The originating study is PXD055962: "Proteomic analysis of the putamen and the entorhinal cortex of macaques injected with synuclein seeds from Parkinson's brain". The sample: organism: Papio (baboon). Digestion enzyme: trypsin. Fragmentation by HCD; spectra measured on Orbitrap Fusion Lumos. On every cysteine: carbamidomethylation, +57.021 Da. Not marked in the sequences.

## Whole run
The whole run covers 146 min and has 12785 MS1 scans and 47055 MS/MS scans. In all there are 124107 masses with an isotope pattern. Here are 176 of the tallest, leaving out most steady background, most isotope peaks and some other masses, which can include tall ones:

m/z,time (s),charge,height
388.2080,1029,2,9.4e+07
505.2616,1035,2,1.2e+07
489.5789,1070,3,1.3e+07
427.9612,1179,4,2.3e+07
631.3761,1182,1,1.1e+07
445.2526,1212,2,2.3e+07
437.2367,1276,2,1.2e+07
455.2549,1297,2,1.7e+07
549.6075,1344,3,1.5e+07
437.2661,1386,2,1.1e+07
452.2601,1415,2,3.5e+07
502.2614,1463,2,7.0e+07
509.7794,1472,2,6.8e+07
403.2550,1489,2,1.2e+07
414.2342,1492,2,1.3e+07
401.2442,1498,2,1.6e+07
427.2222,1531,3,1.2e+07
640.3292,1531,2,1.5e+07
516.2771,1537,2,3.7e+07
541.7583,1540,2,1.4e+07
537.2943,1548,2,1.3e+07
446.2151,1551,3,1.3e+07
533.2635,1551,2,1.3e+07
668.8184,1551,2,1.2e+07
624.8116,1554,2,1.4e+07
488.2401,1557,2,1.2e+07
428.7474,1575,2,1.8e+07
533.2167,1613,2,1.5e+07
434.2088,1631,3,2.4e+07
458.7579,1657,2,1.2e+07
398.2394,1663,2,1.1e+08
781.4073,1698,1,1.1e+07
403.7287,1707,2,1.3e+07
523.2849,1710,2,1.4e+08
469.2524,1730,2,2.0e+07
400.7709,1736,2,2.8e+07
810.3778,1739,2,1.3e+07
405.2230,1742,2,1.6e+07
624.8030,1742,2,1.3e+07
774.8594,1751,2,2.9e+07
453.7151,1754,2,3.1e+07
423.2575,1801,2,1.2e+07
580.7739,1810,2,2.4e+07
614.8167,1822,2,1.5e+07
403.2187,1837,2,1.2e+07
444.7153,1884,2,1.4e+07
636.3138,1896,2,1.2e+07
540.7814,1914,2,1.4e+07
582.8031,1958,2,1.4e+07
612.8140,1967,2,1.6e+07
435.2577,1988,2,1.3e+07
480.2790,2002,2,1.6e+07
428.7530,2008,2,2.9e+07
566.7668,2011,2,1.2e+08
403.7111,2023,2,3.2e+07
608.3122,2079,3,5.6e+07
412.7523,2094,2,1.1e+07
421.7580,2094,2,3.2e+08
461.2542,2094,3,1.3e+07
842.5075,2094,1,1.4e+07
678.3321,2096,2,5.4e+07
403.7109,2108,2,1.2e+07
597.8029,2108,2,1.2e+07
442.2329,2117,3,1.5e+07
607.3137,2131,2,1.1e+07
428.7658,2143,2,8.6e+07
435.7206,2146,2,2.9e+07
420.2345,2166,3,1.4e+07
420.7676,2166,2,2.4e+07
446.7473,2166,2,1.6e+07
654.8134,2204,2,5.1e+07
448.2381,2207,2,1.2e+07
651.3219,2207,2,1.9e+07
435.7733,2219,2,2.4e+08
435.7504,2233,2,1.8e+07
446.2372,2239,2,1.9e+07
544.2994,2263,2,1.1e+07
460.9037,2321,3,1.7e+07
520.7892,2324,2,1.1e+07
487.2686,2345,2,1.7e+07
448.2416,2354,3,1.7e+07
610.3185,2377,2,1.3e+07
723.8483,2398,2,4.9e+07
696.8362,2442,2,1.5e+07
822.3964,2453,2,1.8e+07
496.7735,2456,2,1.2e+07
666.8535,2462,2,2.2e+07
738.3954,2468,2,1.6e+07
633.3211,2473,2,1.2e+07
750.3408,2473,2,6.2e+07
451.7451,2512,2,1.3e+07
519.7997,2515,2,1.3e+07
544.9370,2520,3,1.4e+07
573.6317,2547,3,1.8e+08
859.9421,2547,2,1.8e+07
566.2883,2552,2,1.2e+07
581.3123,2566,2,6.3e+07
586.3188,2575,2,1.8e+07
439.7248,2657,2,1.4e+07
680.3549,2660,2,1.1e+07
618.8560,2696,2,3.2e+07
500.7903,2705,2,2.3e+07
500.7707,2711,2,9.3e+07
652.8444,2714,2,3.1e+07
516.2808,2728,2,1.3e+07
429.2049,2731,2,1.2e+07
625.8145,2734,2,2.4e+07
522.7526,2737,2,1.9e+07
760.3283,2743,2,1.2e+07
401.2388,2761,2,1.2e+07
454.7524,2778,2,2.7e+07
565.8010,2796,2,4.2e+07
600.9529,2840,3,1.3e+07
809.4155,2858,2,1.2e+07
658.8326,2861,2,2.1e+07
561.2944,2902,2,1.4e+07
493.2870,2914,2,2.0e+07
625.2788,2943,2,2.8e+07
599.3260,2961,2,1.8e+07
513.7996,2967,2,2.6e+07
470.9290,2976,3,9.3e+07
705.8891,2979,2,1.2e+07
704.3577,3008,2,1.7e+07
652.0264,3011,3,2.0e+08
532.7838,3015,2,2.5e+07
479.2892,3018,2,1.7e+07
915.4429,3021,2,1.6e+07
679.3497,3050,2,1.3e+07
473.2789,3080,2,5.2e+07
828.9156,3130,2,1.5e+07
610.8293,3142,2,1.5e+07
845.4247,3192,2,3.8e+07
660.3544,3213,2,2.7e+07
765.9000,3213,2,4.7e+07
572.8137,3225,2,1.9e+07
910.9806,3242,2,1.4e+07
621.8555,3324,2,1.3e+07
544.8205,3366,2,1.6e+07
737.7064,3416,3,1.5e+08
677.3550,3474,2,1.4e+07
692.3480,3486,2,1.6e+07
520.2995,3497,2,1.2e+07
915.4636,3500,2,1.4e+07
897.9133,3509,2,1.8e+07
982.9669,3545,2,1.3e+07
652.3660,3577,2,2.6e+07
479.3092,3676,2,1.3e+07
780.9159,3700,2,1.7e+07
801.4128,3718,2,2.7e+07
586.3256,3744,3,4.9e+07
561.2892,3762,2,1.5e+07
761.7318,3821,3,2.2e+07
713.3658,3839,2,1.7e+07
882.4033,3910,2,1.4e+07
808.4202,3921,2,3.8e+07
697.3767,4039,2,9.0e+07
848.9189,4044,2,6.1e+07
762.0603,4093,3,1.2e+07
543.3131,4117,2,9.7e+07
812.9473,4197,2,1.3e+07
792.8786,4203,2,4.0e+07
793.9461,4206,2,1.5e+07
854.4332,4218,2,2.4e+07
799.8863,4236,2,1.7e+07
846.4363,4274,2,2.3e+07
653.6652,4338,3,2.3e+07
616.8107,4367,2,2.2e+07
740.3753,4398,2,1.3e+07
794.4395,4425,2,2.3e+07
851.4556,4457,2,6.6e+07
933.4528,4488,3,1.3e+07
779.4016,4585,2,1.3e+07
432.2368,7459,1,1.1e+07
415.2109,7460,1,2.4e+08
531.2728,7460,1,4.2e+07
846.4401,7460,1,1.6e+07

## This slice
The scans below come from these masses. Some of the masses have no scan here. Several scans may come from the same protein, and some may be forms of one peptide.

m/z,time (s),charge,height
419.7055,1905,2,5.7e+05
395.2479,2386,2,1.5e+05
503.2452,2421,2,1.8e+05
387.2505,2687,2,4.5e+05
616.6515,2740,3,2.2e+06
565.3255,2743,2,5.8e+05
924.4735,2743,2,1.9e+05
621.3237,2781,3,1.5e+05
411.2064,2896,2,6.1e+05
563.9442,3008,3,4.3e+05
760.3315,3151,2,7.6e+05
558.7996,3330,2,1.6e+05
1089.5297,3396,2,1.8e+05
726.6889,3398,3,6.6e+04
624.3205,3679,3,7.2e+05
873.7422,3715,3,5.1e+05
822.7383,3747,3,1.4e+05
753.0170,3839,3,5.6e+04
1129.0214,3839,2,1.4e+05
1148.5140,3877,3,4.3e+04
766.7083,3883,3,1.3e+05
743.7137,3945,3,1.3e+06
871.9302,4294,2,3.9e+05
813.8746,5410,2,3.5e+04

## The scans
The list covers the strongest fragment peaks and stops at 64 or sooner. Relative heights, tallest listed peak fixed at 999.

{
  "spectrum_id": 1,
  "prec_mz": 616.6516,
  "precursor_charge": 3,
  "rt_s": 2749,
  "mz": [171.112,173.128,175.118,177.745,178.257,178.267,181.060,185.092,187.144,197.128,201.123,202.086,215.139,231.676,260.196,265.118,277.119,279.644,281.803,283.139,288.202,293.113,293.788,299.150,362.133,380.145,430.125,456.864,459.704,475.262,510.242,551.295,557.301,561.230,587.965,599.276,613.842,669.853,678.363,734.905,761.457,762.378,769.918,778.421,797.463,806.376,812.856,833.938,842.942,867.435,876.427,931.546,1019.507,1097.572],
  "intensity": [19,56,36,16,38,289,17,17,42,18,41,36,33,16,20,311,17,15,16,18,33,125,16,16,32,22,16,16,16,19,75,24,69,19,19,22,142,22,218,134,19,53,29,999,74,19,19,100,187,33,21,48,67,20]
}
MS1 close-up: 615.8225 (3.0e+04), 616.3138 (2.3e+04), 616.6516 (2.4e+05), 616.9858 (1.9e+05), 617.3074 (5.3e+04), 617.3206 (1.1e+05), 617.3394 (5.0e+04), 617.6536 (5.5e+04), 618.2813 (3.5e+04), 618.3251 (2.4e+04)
Matches:
- YESLELCRPVLQQGR	high
Peak identities:
  175.118 y1
  797.463 y7
  557.301 y9^2
  613.842 y10^2
  678.363 y11^2
  734.905 y12^2
  778.421 y13^2
  842.942 y14^2
  293.113 b2
  380.145 b3
  669.853 y11-NH3^2
  833.938 y14-H2O^2
  362.133 b3-H2O
  265.118 a2
  173.128 internal SL-CO
  197.128 internal PV
  201.123 internal SL

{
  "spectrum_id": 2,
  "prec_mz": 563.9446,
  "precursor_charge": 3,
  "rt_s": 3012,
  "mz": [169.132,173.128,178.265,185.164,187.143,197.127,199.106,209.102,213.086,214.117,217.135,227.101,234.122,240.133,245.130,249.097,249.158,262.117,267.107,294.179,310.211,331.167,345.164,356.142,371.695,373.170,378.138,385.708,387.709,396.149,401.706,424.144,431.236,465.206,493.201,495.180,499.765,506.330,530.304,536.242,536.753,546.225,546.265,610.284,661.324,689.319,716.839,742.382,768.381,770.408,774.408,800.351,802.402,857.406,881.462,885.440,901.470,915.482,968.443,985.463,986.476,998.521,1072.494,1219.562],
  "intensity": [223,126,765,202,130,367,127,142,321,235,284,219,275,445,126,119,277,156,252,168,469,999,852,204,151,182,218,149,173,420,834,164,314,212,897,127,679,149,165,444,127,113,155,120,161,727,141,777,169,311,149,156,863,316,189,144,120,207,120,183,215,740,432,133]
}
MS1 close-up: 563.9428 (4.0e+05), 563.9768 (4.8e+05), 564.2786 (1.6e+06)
Matches:
- GSIVNFSQDPDVHFK	high
Peak identities:
  294.179 y2
  431.236 y3
  530.304 y4
  742.382 y6
  371.695 y6^2
  857.406 y7
  985.463 y8
  1072.494 y9
  536.753 y9^2
  1219.562 y10
  610.284 y10^2
  716.839 y12^2
  968.443 y8-NH3
  240.133 b3-H2O

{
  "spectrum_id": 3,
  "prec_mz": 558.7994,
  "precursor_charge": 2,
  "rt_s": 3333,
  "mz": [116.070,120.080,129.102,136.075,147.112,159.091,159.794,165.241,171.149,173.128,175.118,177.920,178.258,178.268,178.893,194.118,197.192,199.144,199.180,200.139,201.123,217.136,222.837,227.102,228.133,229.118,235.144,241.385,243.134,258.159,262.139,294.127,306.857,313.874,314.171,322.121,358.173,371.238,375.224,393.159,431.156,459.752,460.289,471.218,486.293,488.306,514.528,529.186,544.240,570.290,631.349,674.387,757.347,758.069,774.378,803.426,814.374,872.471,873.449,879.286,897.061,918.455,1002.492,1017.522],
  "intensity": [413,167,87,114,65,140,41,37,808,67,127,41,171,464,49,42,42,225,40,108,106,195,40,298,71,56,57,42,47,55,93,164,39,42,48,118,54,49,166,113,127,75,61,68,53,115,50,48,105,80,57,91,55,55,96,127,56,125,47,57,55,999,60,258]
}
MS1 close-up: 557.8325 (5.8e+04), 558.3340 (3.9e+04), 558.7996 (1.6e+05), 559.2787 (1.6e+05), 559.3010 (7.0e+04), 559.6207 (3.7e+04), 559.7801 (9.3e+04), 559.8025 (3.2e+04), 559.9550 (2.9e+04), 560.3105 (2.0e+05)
Matches:
- VVDEWLLDK	high
Peak identities:
  147.112 y1
  262.139 y2
  375.224 y3
  488.306 y4
  674.387 y5
  803.426 y6
  918.455 y7
  1017.522 y8
  199.144 b2
  314.171 b3
  129.102 y1-H2O
  171.149 a2
  431.156 internal DEW
  544.240 internal DEWL
  159.091 Imm-W

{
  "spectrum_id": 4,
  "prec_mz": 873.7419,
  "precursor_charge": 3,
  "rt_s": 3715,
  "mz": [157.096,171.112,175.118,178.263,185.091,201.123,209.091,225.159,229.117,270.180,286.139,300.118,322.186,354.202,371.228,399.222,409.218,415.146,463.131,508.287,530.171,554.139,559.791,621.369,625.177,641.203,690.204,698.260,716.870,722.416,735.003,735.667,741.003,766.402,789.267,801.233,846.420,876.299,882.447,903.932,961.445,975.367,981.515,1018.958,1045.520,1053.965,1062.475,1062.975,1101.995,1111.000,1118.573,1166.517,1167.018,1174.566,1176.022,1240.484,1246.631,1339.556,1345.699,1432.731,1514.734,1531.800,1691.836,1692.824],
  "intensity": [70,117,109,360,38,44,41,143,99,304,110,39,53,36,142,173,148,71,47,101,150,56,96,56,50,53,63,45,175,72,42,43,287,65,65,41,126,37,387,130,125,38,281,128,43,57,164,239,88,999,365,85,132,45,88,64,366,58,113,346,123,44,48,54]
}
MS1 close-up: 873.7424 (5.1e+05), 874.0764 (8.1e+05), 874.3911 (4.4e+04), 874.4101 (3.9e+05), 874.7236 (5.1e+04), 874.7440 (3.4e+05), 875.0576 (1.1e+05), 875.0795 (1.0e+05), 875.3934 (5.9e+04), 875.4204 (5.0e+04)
Matches:
- LGVEPSDDDCVSVQHVCTIVSFR	high
Peak identities:
  175.118 y1
  322.186 y2
  409.218 y3
  508.287 y4
  621.369 y5
  722.416 y6
  882.447 y7
  981.515 y8
  1118.573 y9
  559.791 y9^2
  1246.631 y10
  1345.699 y11
  1432.731 y12
  716.870 y12^2
  1531.800 y13
  766.402 y13^2
  1691.836 y14
  846.420 y14^2
  903.932 y15^2
  961.445 y16^2
  1018.958 y17^2
  1062.475 y18^2
  1111.000 y19^2
  171.112 b2
  270.180 b3
  399.222 b4
  1053.965 y18-NH3^2
  1101.995 y19-H2O^2
  1166.517 y20-H2O^2
  1167.018 y20-NH3^2
  371.228 a4
  157.096 internal GV
  185.091 internal PS
  201.123 internal VE-CO
  229.117 internal VE
  286.139 internal GVE
  300.118 internal PSD
  415.146 internal PSDD
  530.171 internal PSDDD
  690.204 internal PSDDDC
  1062.975 y18^2 13C

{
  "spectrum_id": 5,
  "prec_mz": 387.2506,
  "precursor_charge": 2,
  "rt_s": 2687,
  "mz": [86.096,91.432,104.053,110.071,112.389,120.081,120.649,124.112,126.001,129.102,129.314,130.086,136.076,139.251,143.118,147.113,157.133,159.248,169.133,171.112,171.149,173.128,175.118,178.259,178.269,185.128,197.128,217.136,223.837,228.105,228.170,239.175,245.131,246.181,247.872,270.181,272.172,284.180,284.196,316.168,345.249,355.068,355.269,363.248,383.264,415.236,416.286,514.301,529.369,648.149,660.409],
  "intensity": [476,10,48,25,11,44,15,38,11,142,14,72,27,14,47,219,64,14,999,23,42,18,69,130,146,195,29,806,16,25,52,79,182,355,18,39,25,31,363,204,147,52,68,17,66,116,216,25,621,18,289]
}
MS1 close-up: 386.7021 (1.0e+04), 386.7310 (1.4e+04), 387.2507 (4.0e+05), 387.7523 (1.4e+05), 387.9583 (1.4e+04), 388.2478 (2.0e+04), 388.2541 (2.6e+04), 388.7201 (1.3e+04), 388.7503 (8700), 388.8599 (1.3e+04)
Matches:
- LMLAVVK	high
Peak identities:
  147.113 y1
  246.181 y2
  345.249 y3
  416.286 y4
  529.369 y5
  660.409 y6
  245.131 b2
  129.102 y1-H2O
  130.086 y1-NH3
  228.170 y2-H2O
  217.136 a2
  143.118 internal AV-CO
  157.133 internal LA-CO
  171.112 internal AV
  185.128 internal LA
  270.181 internal AVV
  284.196 internal LAV
  316.168 internal MLA
  383.264 internal LAVV
  415.236 internal MLAV
  86.096 Imm-L/I
  104.053 Imm-M

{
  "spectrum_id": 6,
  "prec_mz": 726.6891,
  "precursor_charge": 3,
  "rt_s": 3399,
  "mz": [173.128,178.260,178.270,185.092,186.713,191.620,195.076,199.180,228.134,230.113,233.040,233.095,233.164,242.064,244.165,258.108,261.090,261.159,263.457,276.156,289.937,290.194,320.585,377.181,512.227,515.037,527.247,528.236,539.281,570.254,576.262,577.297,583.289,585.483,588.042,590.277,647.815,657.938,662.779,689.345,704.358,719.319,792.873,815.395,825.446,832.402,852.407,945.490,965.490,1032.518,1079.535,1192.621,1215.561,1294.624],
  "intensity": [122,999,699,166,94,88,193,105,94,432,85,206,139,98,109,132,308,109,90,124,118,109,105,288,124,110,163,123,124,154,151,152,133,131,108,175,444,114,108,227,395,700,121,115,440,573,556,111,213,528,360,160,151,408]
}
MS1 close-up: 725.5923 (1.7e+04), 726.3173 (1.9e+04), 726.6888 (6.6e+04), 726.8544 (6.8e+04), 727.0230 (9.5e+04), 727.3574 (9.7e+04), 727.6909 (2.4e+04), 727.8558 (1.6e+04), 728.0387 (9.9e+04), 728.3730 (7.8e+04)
Matches:
- TQFLSPTQNESLLEENAEK	high
Peak identities:
  276.156 y2
  590.277 y5
  719.319 y6
  832.402 y7
  945.490 y8
  1032.518 y9
  230.113 b2
  377.181 b3
  577.297 b5
  792.873 y14-NH3^2
  1215.561 b11-H2O
  570.254 internal PTQNE
Likely also present: EMLNLYIENEGK [z=2] - b2 261.090, y5 576.262, y6 689.345, y7 852.407, y8 965.490, y9 1079.535, y10 1192.621

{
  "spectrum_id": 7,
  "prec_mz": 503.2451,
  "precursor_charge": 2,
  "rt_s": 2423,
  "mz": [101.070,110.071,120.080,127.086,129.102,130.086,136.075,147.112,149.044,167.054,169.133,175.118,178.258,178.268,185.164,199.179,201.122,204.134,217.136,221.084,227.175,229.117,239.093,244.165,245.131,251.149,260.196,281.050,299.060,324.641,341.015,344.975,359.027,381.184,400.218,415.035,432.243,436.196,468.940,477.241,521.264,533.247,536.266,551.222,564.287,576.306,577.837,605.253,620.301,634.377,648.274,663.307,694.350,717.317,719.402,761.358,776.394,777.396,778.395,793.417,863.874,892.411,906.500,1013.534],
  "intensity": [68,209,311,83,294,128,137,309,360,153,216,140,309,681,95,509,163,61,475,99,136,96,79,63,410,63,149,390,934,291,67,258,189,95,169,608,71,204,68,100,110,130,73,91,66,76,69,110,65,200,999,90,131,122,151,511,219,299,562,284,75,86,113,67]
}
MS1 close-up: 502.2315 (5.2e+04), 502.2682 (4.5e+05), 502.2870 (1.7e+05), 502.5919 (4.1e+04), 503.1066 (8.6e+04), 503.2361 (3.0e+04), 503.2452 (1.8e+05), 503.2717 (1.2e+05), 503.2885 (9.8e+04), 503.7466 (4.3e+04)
Matches:
- LMLPDTCR	high
Peak identities:
  175.118 y1
  436.196 y3
  551.222 y4
  648.274 y5
  324.641 y5^2
  761.358 y6
  381.184 y6^2
  245.131 b2
  217.136 a2

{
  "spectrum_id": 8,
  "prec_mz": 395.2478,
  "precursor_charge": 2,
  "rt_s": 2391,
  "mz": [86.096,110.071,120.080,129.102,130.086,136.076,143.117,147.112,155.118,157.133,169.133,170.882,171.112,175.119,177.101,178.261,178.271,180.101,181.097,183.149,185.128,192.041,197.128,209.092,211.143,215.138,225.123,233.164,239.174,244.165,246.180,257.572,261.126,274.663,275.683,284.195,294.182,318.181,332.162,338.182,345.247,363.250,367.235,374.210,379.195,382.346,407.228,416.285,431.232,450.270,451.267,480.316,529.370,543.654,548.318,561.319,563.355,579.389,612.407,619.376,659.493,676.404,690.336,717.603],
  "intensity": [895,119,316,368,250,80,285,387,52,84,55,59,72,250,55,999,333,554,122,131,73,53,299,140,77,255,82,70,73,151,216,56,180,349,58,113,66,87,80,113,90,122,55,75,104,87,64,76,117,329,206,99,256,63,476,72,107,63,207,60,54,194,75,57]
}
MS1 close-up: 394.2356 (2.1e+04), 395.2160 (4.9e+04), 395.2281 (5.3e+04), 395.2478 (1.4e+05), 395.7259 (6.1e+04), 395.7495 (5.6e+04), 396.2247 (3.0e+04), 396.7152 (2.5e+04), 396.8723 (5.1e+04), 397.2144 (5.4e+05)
Against scan 5, this peptide measures about 15.99 Da heavier. Recurring here: scan 5's y1, y2, y3, y4 and y5. Moved by the same mass: scan 5's b2 to 261.126, y6 to 676.404.
Matches:
- LM[Oxidation]LAVVK	high
Peak identities:
  147.112 y1
  246.180 y2
  345.247 y3
  416.285 y4
  529.370 y5
  676.404 y6
  261.126 b2
  374.210 b3
  129.102 y1-H2O
  130.086 y1-NH3
  612.407 y6-CH4SO
  197.128 b2-CH4SO
  480.316 b5-CH4SO
  579.389 b6-CH4SO
  363.250 p-CH4SO^2
  284.195 internal LAV
  332.162 internal M[Oxidation]LA
  431.232 internal M[Oxidation]LAV
  86.096 Imm-L/I

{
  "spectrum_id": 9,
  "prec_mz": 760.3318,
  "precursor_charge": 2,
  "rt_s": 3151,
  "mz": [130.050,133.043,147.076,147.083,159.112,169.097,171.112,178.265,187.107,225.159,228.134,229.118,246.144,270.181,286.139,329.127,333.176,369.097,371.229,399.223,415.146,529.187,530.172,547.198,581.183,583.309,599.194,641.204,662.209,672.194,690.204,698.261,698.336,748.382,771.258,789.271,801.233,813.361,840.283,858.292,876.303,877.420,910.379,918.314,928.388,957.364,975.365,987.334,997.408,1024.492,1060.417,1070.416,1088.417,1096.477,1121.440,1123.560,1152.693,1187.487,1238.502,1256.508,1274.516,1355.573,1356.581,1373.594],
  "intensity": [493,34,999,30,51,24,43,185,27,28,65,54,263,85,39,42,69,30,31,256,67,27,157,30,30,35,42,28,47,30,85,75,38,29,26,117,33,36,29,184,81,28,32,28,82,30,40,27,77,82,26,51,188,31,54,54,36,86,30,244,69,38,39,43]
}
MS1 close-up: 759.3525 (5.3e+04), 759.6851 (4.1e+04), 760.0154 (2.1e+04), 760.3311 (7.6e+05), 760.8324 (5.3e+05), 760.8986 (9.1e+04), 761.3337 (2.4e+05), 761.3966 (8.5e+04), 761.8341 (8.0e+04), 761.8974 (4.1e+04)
Relative to scan 4, this peptide measures about 1099.55 Da lighter. Recurring here: scan 4's b2, b3 and b4. Moved by the same mass: that scan's y10 to 147.076 (y1 here), y11 to 246.144 (y2 here), y12 to 333.176 (y3 here).
Matches:
- LGVEPSDDDCVSVQ	high
Peak identities:
  147.076 y1
  246.144 y2
  333.176 y3
  1121.440 y10
  171.112 b2
  270.181 b3
  399.223 b4
  583.309 b6
  698.336 b7
  813.361 b8
  928.388 b9
  1088.417 b10
  1187.487 b11
  1274.516 b12
  1373.594 b13
  130.050 y1-NH3
  228.134 y2-H2O
  229.118 y2-NH3
  910.379 b9-H2O
  1070.416 b10-H2O
  1256.508 b12-H2O
  1355.573 b13-H2O
  371.229 a4
  1060.417 a10
  159.112 internal VS-CO
  169.097 internal VS-H2O
  187.107 internal VS
  286.139 internal GVE
  415.146 internal PSDD
  530.172 internal PSDDD
  690.204 internal PSDDDC
  133.043 Imm-C(cam)
  1356.581 b13-H2O 13C

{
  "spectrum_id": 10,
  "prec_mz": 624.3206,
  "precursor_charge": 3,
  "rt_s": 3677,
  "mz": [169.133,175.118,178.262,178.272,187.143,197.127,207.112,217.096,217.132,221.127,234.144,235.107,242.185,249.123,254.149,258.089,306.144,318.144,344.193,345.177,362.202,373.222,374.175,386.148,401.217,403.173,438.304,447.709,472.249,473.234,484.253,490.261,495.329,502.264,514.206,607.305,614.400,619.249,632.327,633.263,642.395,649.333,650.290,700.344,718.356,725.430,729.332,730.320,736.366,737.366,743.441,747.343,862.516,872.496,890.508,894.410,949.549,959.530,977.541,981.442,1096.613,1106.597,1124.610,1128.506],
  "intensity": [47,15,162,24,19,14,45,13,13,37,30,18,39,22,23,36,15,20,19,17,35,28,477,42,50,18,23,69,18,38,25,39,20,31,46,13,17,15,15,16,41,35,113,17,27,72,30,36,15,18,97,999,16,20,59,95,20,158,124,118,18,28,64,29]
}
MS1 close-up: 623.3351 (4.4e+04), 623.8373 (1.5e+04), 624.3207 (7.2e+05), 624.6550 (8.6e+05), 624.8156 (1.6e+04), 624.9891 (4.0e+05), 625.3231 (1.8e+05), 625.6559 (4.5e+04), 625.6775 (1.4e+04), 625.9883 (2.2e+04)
Matches:
- KLPVGFTFSFPCQQSK	high
Peak identities:
  234.144 y2
  362.202 y3
  490.261 y4
  650.290 y5
  747.343 y6
  374.175 y6^2
  894.410 y7
  447.709 y7^2
  981.442 y8
  1128.506 y9
  242.185 b2
  438.304 b4
  495.329 b5
  642.395 b6
  743.441 b7
  890.508 b8
  977.541 b9
  1124.610 b10
  344.193 y3-H2O
  345.177 y3-NH3
  472.249 y4-H2O
  473.234 y4-NH3
  633.263 y5-NH3
  729.332 y6-H2O
  730.320 y6-NH3
  725.430 b7-H2O
  872.496 b8-H2O
  959.530 b9-H2O
  1106.597 b10-H2O
  614.400 a6
  862.516 a8
  949.549 a9
  1096.613 a10
  169.133 internal PV-CO
  197.127 internal PV
  207.112 internal FS-CO
  217.096 internal FS-H2O
  221.127 internal FT-CO
  235.107 internal FS
  249.123 internal FT
  254.149 internal PVG
  258.089 internal PC
  306.144 internal GFT
  386.148 internal PCQ
  401.217 internal PVGF
  502.264 internal PVGFT
  514.206 internal PCQQ
  649.333 internal PVGFTF

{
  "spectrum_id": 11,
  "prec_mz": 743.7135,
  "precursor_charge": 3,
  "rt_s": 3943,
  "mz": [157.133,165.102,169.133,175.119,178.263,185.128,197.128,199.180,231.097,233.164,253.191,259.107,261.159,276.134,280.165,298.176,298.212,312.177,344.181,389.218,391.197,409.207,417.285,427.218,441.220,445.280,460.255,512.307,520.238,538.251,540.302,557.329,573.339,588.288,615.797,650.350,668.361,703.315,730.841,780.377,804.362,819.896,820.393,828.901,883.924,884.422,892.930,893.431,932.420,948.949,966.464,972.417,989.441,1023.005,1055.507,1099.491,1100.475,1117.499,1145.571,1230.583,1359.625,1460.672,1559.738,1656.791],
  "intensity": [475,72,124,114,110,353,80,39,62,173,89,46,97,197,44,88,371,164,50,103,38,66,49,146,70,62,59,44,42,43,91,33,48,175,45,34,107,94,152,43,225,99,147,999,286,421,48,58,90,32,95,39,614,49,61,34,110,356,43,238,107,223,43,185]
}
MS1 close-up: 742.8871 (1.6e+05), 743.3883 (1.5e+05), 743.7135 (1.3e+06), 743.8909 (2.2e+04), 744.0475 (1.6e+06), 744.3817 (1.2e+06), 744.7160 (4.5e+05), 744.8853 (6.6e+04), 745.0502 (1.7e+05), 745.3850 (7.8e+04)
Matches:
- ALLFQPVTELQGQTDFEHR	high
Peak identities:
  175.119 y1
  312.177 y2
  441.220 y3
  588.288 y4
  703.315 y5
  804.362 y6
  932.420 y7
  989.441 y8
  1117.499 y9
  1230.583 y10
  615.797 y10^2
  1359.625 y11
  1460.672 y12
  730.841 y12^2
  1559.738 y13
  780.377 y13^2
  1656.791 y14
  828.901 y14^2
  892.930 y15^2
  966.464 y16^2
  1023.005 y17^2
  185.128 b2
  298.212 b3
  445.280 b4
  573.339 b5
  972.417 y8-NH3
  1099.491 y9-H2O
  1100.475 y9-NH3
  819.896 y14-H2O^2
  820.393 y14-NH3^2
  883.924 y15-H2O^2
  884.422 y15-NH3^2
  157.133 a2
  417.285 a4
  169.133 internal PV-CO
  197.128 internal PV
  231.097 internal TE
  233.164 internal LF-CO
  261.159 internal LF
  276.134 internal FQ
  280.165 internal PVT-H2O
  298.176 internal PVT
  344.181 internal TEL
  389.218 internal LFQ
  427.218 internal PVTE
  540.302 internal PVTEL
  668.361 internal PVTELQ
  893.431 y15^2 13C

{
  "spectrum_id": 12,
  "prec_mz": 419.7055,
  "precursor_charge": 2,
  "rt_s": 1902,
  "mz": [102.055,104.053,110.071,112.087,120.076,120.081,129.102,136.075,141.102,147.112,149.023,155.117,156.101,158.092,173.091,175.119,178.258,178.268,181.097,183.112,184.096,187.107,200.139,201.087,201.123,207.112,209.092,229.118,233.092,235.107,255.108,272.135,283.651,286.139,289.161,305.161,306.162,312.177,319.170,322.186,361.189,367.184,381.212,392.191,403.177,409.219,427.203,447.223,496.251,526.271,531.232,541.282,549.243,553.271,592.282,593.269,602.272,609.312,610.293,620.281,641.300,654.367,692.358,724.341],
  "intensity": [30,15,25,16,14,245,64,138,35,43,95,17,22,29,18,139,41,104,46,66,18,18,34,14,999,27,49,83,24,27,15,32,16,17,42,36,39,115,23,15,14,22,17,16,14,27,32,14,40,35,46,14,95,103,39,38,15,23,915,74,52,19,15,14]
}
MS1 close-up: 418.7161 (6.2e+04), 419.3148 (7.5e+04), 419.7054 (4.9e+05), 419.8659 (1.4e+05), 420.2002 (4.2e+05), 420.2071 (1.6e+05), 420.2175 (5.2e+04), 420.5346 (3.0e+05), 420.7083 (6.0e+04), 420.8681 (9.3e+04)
Matches:
- DLGGSSFR	high
Peak identities:
  175.119 y1
  322.186 y2
  409.219 y3
  496.251 y4
  553.271 y5
  610.293 y6
  229.118 b2
  286.139 b3
  158.092 y1-NH3
  305.161 y2-NH3
  392.191 y3-NH3
  592.282 y6-H2O
  593.269 y6-NH3
  201.123 a2
  207.112 internal SF-CO
  235.107 internal SF
  112.087 Imm-R-NH3
  120.081 Imm-F

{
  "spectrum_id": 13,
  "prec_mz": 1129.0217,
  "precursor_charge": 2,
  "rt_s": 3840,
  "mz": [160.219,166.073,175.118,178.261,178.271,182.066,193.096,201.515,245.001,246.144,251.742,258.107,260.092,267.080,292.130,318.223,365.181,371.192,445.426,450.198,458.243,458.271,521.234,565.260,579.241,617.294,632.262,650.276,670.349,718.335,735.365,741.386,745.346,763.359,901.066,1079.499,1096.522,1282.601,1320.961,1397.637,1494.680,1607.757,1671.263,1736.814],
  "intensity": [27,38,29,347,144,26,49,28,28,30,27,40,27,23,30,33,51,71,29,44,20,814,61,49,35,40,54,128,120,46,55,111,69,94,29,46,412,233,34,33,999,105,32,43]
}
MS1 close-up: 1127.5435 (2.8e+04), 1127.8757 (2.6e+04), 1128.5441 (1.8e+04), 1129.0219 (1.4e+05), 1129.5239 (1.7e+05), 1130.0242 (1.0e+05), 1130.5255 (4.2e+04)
Matches:
- ATGYQELPDWPEEAPDPSVR	high
Peak identities:
  175.118 y1
  458.271 y4
  670.349 y6
  741.386 y7
  1096.522 y10
  1282.601 y11
  1397.637 y12
  1494.680 y13
  1607.757 y14
  1736.814 y15
  521.234 b5
  650.276 b6
  763.359 b7
  1079.499 y10-NH3
  632.262 b6-H2O
  745.346 b7-H2O
  735.365 a7
  258.107 internal QE
  292.130 internal YQ
  371.192 internal QEL
  450.198 internal TGYQ

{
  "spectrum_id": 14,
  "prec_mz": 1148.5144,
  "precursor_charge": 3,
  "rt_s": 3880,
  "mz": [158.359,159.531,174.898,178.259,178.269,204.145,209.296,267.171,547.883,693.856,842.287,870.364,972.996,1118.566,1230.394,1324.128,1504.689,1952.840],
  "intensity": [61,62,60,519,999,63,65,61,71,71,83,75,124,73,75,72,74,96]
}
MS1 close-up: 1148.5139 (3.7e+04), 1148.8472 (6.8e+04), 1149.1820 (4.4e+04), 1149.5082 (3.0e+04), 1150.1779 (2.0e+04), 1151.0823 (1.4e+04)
Matches: no reliable match

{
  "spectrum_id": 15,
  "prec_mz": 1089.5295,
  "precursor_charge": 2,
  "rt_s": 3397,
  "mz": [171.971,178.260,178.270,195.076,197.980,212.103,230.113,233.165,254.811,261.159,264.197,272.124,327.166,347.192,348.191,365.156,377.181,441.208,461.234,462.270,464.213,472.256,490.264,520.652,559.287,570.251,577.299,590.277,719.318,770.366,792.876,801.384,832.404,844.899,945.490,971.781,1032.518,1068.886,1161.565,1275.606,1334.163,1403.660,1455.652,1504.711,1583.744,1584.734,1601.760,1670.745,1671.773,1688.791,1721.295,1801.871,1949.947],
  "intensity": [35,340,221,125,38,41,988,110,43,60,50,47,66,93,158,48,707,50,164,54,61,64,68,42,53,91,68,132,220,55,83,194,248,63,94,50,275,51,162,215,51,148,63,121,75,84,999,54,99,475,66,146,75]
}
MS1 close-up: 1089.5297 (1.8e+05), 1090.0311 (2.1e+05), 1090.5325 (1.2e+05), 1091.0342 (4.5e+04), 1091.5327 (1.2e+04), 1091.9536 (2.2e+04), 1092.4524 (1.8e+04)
Same neutral mass as scan 6, in a different charge state and at about the same time. Recurring here: scan 6's b2, b3, b5, y5, y6, y7, y8 and y9.
Matches:
- TQFLSPTQNESLLEENAEK	high
Peak identities:
  347.192 y3
  461.234 y4
  590.277 y5
  719.318 y6
  832.404 y7
  945.490 y8
  1032.518 y9
  1161.565 y10
  1275.606 y11
  1403.660 y12
  1504.711 y13
  1601.760 y14
  801.384 y14^2
  1688.791 y15
  844.899 y15^2
  1801.871 y16
  230.113 b2
  377.181 b3
  490.264 b4
  577.299 b5
  1583.744 y14-H2O
  1584.734 y14-NH3
  792.876 y14-NH3^2
  1671.773 y15-NH3
  212.103 b2-H2O
  472.256 b4-H2O
  559.287 b5-H2O
  462.270 a4
  233.165 internal FL-CO
  261.159 internal FL
  327.166 internal PTQ
  348.191 internal FLS
  441.208 internal PTQN
  570.251 internal PTQNE

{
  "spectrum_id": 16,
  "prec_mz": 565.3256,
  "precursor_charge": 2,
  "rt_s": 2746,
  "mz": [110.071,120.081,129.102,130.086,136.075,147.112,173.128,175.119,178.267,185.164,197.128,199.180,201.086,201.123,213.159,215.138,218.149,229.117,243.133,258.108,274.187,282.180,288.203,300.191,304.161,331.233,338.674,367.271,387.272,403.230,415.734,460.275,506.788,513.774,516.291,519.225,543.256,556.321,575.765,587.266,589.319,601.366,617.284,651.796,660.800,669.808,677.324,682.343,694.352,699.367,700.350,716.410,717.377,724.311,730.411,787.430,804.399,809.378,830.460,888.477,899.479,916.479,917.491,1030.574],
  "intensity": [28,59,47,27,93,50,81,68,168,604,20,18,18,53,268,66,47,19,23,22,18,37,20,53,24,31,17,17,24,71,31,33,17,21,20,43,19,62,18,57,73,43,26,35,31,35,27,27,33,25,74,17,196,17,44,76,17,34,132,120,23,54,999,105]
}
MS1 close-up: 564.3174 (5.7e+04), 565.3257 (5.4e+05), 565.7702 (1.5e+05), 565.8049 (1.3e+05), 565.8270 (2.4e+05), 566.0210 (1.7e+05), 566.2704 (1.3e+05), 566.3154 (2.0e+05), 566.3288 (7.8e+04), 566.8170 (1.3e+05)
Matches:
- VLSLQEEIAK	high
Peak identities:
  147.112 y1
  218.149 y2
  331.233 y3
  460.275 y4
  589.319 y5
  717.377 y6
  830.460 y7
  415.734 y7^2
  917.491 y8
  1030.574 y9
  213.159 b2
  300.191 b3
  129.102 y1-H2O
  130.086 y1-NH3
  201.123 y2-NH3
  699.367 y6-H2O
  700.350 y6-NH3
  899.479 y8-H2O
  506.788 y9-H2O^2
  282.180 b3-H2O
  185.164 a2
  556.321 p-H2O^2
  215.138 internal EI-CO
  243.133 internal EI
  258.108 internal QE

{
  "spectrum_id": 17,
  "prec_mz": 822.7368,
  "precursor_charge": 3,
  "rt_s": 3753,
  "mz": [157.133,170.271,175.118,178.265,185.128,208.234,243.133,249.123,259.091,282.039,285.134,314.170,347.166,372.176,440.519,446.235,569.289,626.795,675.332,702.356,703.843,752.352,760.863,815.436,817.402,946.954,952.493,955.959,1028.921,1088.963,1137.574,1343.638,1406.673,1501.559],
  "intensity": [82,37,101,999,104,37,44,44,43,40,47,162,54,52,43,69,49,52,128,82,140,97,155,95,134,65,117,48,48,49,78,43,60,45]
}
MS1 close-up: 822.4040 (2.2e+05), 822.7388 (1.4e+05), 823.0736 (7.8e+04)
Matches:
- LSELEDFINGPNNAHIQQVGDR	fairly high
Peak identities:
  175.118 y1
  347.166 y3
  446.235 y4
  702.356 y6
  815.436 y7
  952.493 y8
  1137.574 y10
  569.289 y10^2
  946.954 b17^2
  372.176 internal ELE

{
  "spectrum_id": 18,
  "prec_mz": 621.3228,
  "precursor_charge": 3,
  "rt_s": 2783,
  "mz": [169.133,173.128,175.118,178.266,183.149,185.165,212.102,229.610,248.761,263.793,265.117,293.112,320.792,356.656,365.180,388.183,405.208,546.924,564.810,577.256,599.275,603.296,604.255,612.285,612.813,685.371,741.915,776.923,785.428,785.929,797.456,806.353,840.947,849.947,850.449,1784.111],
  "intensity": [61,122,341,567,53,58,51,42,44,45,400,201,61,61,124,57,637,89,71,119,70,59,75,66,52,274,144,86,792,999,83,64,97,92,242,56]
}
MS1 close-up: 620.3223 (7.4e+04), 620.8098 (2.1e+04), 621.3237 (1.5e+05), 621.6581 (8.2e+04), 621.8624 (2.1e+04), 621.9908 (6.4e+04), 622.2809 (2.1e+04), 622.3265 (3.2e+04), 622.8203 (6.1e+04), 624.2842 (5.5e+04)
Matches:
- YESLELCR[Methyl]PVLQQGR	very low
- YESLE[Methyl]LCRPVLQQGR	very low
Peak identities (best match):
  175.118 y1
  797.456 y7
  685.371 y11^2
  741.915 y12^2
  785.428 y13^2
  849.947 y14^2
  293.112 b2
  776.923 y13-NH3^2
  840.947 y14-H2O^2
  604.255 b5-H2O
  265.117 a2
  785.929 y13^2 13C

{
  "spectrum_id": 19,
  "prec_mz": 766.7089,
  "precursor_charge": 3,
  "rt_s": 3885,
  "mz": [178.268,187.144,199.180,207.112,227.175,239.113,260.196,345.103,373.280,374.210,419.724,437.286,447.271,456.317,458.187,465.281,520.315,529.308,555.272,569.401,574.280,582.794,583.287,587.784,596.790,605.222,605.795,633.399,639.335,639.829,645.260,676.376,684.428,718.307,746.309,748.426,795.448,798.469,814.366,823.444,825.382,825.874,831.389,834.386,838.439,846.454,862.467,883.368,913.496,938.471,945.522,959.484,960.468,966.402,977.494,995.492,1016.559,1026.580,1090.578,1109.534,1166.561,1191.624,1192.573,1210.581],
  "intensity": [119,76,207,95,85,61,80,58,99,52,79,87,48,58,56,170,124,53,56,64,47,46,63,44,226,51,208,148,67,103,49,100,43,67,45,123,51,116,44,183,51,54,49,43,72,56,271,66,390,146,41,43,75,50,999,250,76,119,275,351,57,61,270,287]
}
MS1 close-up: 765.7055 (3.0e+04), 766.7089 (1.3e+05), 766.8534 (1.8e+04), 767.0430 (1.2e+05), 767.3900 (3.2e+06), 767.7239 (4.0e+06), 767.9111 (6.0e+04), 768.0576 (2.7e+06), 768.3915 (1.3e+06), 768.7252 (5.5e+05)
Matches:
- SFSTGADLGHWVTTPPDIPGSR	low
Peak identities:
  529.308 y5
  838.439 y8
  419.724 y8^2
  938.471 y18^2
  207.112 a2

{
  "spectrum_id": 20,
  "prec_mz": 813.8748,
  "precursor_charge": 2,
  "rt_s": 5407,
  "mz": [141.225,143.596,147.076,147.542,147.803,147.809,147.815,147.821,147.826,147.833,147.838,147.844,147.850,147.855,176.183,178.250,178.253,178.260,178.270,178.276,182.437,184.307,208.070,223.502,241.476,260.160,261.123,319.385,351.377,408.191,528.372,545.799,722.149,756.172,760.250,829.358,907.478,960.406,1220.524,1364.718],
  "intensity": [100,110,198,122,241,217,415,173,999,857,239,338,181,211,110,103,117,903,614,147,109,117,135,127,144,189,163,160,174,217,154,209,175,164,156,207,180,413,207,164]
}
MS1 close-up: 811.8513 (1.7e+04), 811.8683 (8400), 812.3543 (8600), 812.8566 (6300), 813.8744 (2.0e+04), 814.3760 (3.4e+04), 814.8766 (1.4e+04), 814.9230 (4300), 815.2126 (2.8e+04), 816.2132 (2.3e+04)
Matches:
- HNIMDFAMPYFIQ	fairly high
Peak identities:
  147.076 y1
  260.160 y2
  829.358 b7
  960.406 b8
  1220.524 b10

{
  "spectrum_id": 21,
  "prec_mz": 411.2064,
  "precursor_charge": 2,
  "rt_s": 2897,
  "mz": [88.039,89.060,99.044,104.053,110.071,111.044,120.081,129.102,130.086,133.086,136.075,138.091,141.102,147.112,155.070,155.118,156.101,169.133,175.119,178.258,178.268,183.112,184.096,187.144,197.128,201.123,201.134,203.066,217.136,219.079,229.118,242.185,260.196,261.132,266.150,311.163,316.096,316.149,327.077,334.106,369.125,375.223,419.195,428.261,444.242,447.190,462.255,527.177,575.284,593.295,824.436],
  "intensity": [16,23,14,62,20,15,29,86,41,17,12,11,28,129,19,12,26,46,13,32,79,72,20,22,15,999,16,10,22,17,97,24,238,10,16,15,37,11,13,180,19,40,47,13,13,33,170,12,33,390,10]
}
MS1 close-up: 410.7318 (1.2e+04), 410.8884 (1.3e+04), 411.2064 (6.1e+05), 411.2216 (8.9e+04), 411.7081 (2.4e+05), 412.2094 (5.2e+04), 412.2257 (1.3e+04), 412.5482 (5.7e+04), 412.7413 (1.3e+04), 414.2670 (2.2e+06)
Matches:
- DLMSDLK	high
Peak identities:
  147.112 y1
  260.196 y2
  375.223 y3
  462.255 y4
  593.295 y5
  229.118 b2
  447.190 b4
  129.102 y1-H2O
  130.086 y1-NH3
  242.185 y2-H2O
  444.242 y4-H2O
  575.284 y5-H2O
  88.039 a1
  201.123 a2
  419.195 a4
  203.066 internal SD
  219.079 internal MS
  316.096 internal MSD-H2O
  316.149 internal SDL
  334.106 internal MSD
  104.053 Imm-M

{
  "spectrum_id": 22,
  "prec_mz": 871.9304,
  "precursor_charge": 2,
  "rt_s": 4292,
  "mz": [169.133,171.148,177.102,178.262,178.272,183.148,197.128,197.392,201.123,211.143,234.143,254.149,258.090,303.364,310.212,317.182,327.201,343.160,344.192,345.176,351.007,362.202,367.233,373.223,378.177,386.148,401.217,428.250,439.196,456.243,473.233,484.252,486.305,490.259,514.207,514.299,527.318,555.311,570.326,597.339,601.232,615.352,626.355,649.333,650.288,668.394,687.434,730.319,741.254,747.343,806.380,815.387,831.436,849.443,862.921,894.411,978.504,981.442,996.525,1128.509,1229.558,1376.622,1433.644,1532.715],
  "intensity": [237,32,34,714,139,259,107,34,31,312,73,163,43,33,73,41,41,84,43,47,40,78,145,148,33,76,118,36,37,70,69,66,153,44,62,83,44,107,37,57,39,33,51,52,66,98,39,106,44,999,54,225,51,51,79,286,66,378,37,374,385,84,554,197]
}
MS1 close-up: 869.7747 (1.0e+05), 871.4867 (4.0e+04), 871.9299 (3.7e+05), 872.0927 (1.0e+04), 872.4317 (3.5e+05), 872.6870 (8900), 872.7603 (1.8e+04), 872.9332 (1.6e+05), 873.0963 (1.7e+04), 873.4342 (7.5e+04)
Compared with scan 10, the neutral mass is about 128.09 Da lighter. Recurring here: that scan's y2, y3, y4, y5, y6, y7, y8 and y9. Moved by the same mass: scan 10's b4 to 310.212 (b3 here), b5 to 367.233 (b4 here), b6 to 514.299 (b5 here), b7 to 615.352 (b6 here), b9 to 849.443 (b8 here).
Matches:
- LPVGFTFSFPCQQSK	high
Peak identities:
  234.143 y2
  362.202 y3
  490.259 y4
  650.288 y5
  747.343 y6
  894.411 y7
  981.442 y8
  1128.509 y9
  1229.558 y10
  1376.622 y11
  1433.644 y12
  1532.715 y13
  815.387 y14^2
  211.143 b2
  310.212 b3
  367.233 b4
  514.299 b5
  615.352 b6
  849.443 b8
  344.192 y3-H2O
  345.176 y3-NH3
  473.233 y4-NH3
  730.319 y6-NH3
  439.196 y7-NH3^2
  806.380 y14-H2O^2
  597.339 b6-H2O
  831.436 b8-H2O
  978.504 b9-H2O
  183.148 a2
  486.305 a5
  862.921 p-H2O^2
  169.133 internal PV-CO
  197.128 internal PV
  254.149 internal PVG
  258.090 internal PC
  386.148 internal PCQ
  401.217 internal PVGF
  514.207 internal PCQQ
  649.333 internal PVGFTF

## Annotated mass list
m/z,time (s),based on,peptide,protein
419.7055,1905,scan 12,DLGGSSFR,HK1
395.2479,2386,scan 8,LM[Oxidation]LAVVK,ANXA6
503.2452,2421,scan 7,LMLPDTCR,AP3B2
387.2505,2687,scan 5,LMLAVVK,ANXA6
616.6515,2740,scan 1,YESLELCRPVLQQGR,CLTC
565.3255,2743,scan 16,VLSLQEEIAK,Unconventional myosin-Va (A0A2I3LUX1)
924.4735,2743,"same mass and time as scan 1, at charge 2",YESLELCRPVLQQGR,CLTC
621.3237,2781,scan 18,YESLELCR[Methyl]PVLQQGR (only a guess),"CLTC, if the peptide is right"
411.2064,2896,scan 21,DLMSDLK,ANXA6
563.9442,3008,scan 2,GSIVNFSQDPDVHFK,CLTC
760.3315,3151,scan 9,LGVEPSDDDCVSVQ,HK1
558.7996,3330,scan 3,VVDEWLLDK,NRXN1
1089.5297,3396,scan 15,TQFLSPTQNESLLEENAEK,AP3B2
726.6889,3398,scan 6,TQFLSPTQNESLLEENAEK,AP3B2
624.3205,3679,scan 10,KLPVGFTFSFPCQQSK,HK1
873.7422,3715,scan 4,LGVEPSDDDCVSVQHVCTIVSFR,HK1
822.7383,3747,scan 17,LSELEDFINGPNNAHIQQVGDR,a variant or close relative of CLTC
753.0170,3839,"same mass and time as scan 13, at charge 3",ATGYQELPDWPEEAPDPSVR,AP3B2
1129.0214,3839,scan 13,ATGYQELPDWPEEAPDPSVR,AP3B2
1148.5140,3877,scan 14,no label,-
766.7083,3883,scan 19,SFSTGADLGHWVTTPPDIPGSR (uncertain),"SLC25A46, if the peptide is right"
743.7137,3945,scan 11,ALLFQPVTELQGQTDFEHR,PFKM
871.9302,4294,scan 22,LPVGFTFSFPCQQSK,HK1
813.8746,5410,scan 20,HNIMDFAMPYFIQ,CLTC

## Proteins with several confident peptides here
- Scans 1, 2, 17 and 20: 4 peptides of Clathrin heavy chain (CLTC, A0A096P4W8, Papio anubis) or of its close relatives. Scan 18 may belong here too.
- Scans 4, 9, 10, 12 and 22: 5 peptides of hexokinase (HK1, A0A096P4Z4, Papio anubis). These scans cover residues 84-91, 147-162 and 359-381 of its 917 residues.
- Scans 5, 8 and 21: 2 peptides of Annexin (ANXA6, A0A2I3LXD9, Papio anubis). These scans cover residues 241-247 and 412-418 of its 673 residues.
- Scans 6, 7, 13 and 15: 3 peptides of AP-3 complex subunit beta (AP3B2, A0A2I3N6W2, Papio anubis). These scans cover residues 249-267, 634-653 and 1018-1025 of its 1101 residues.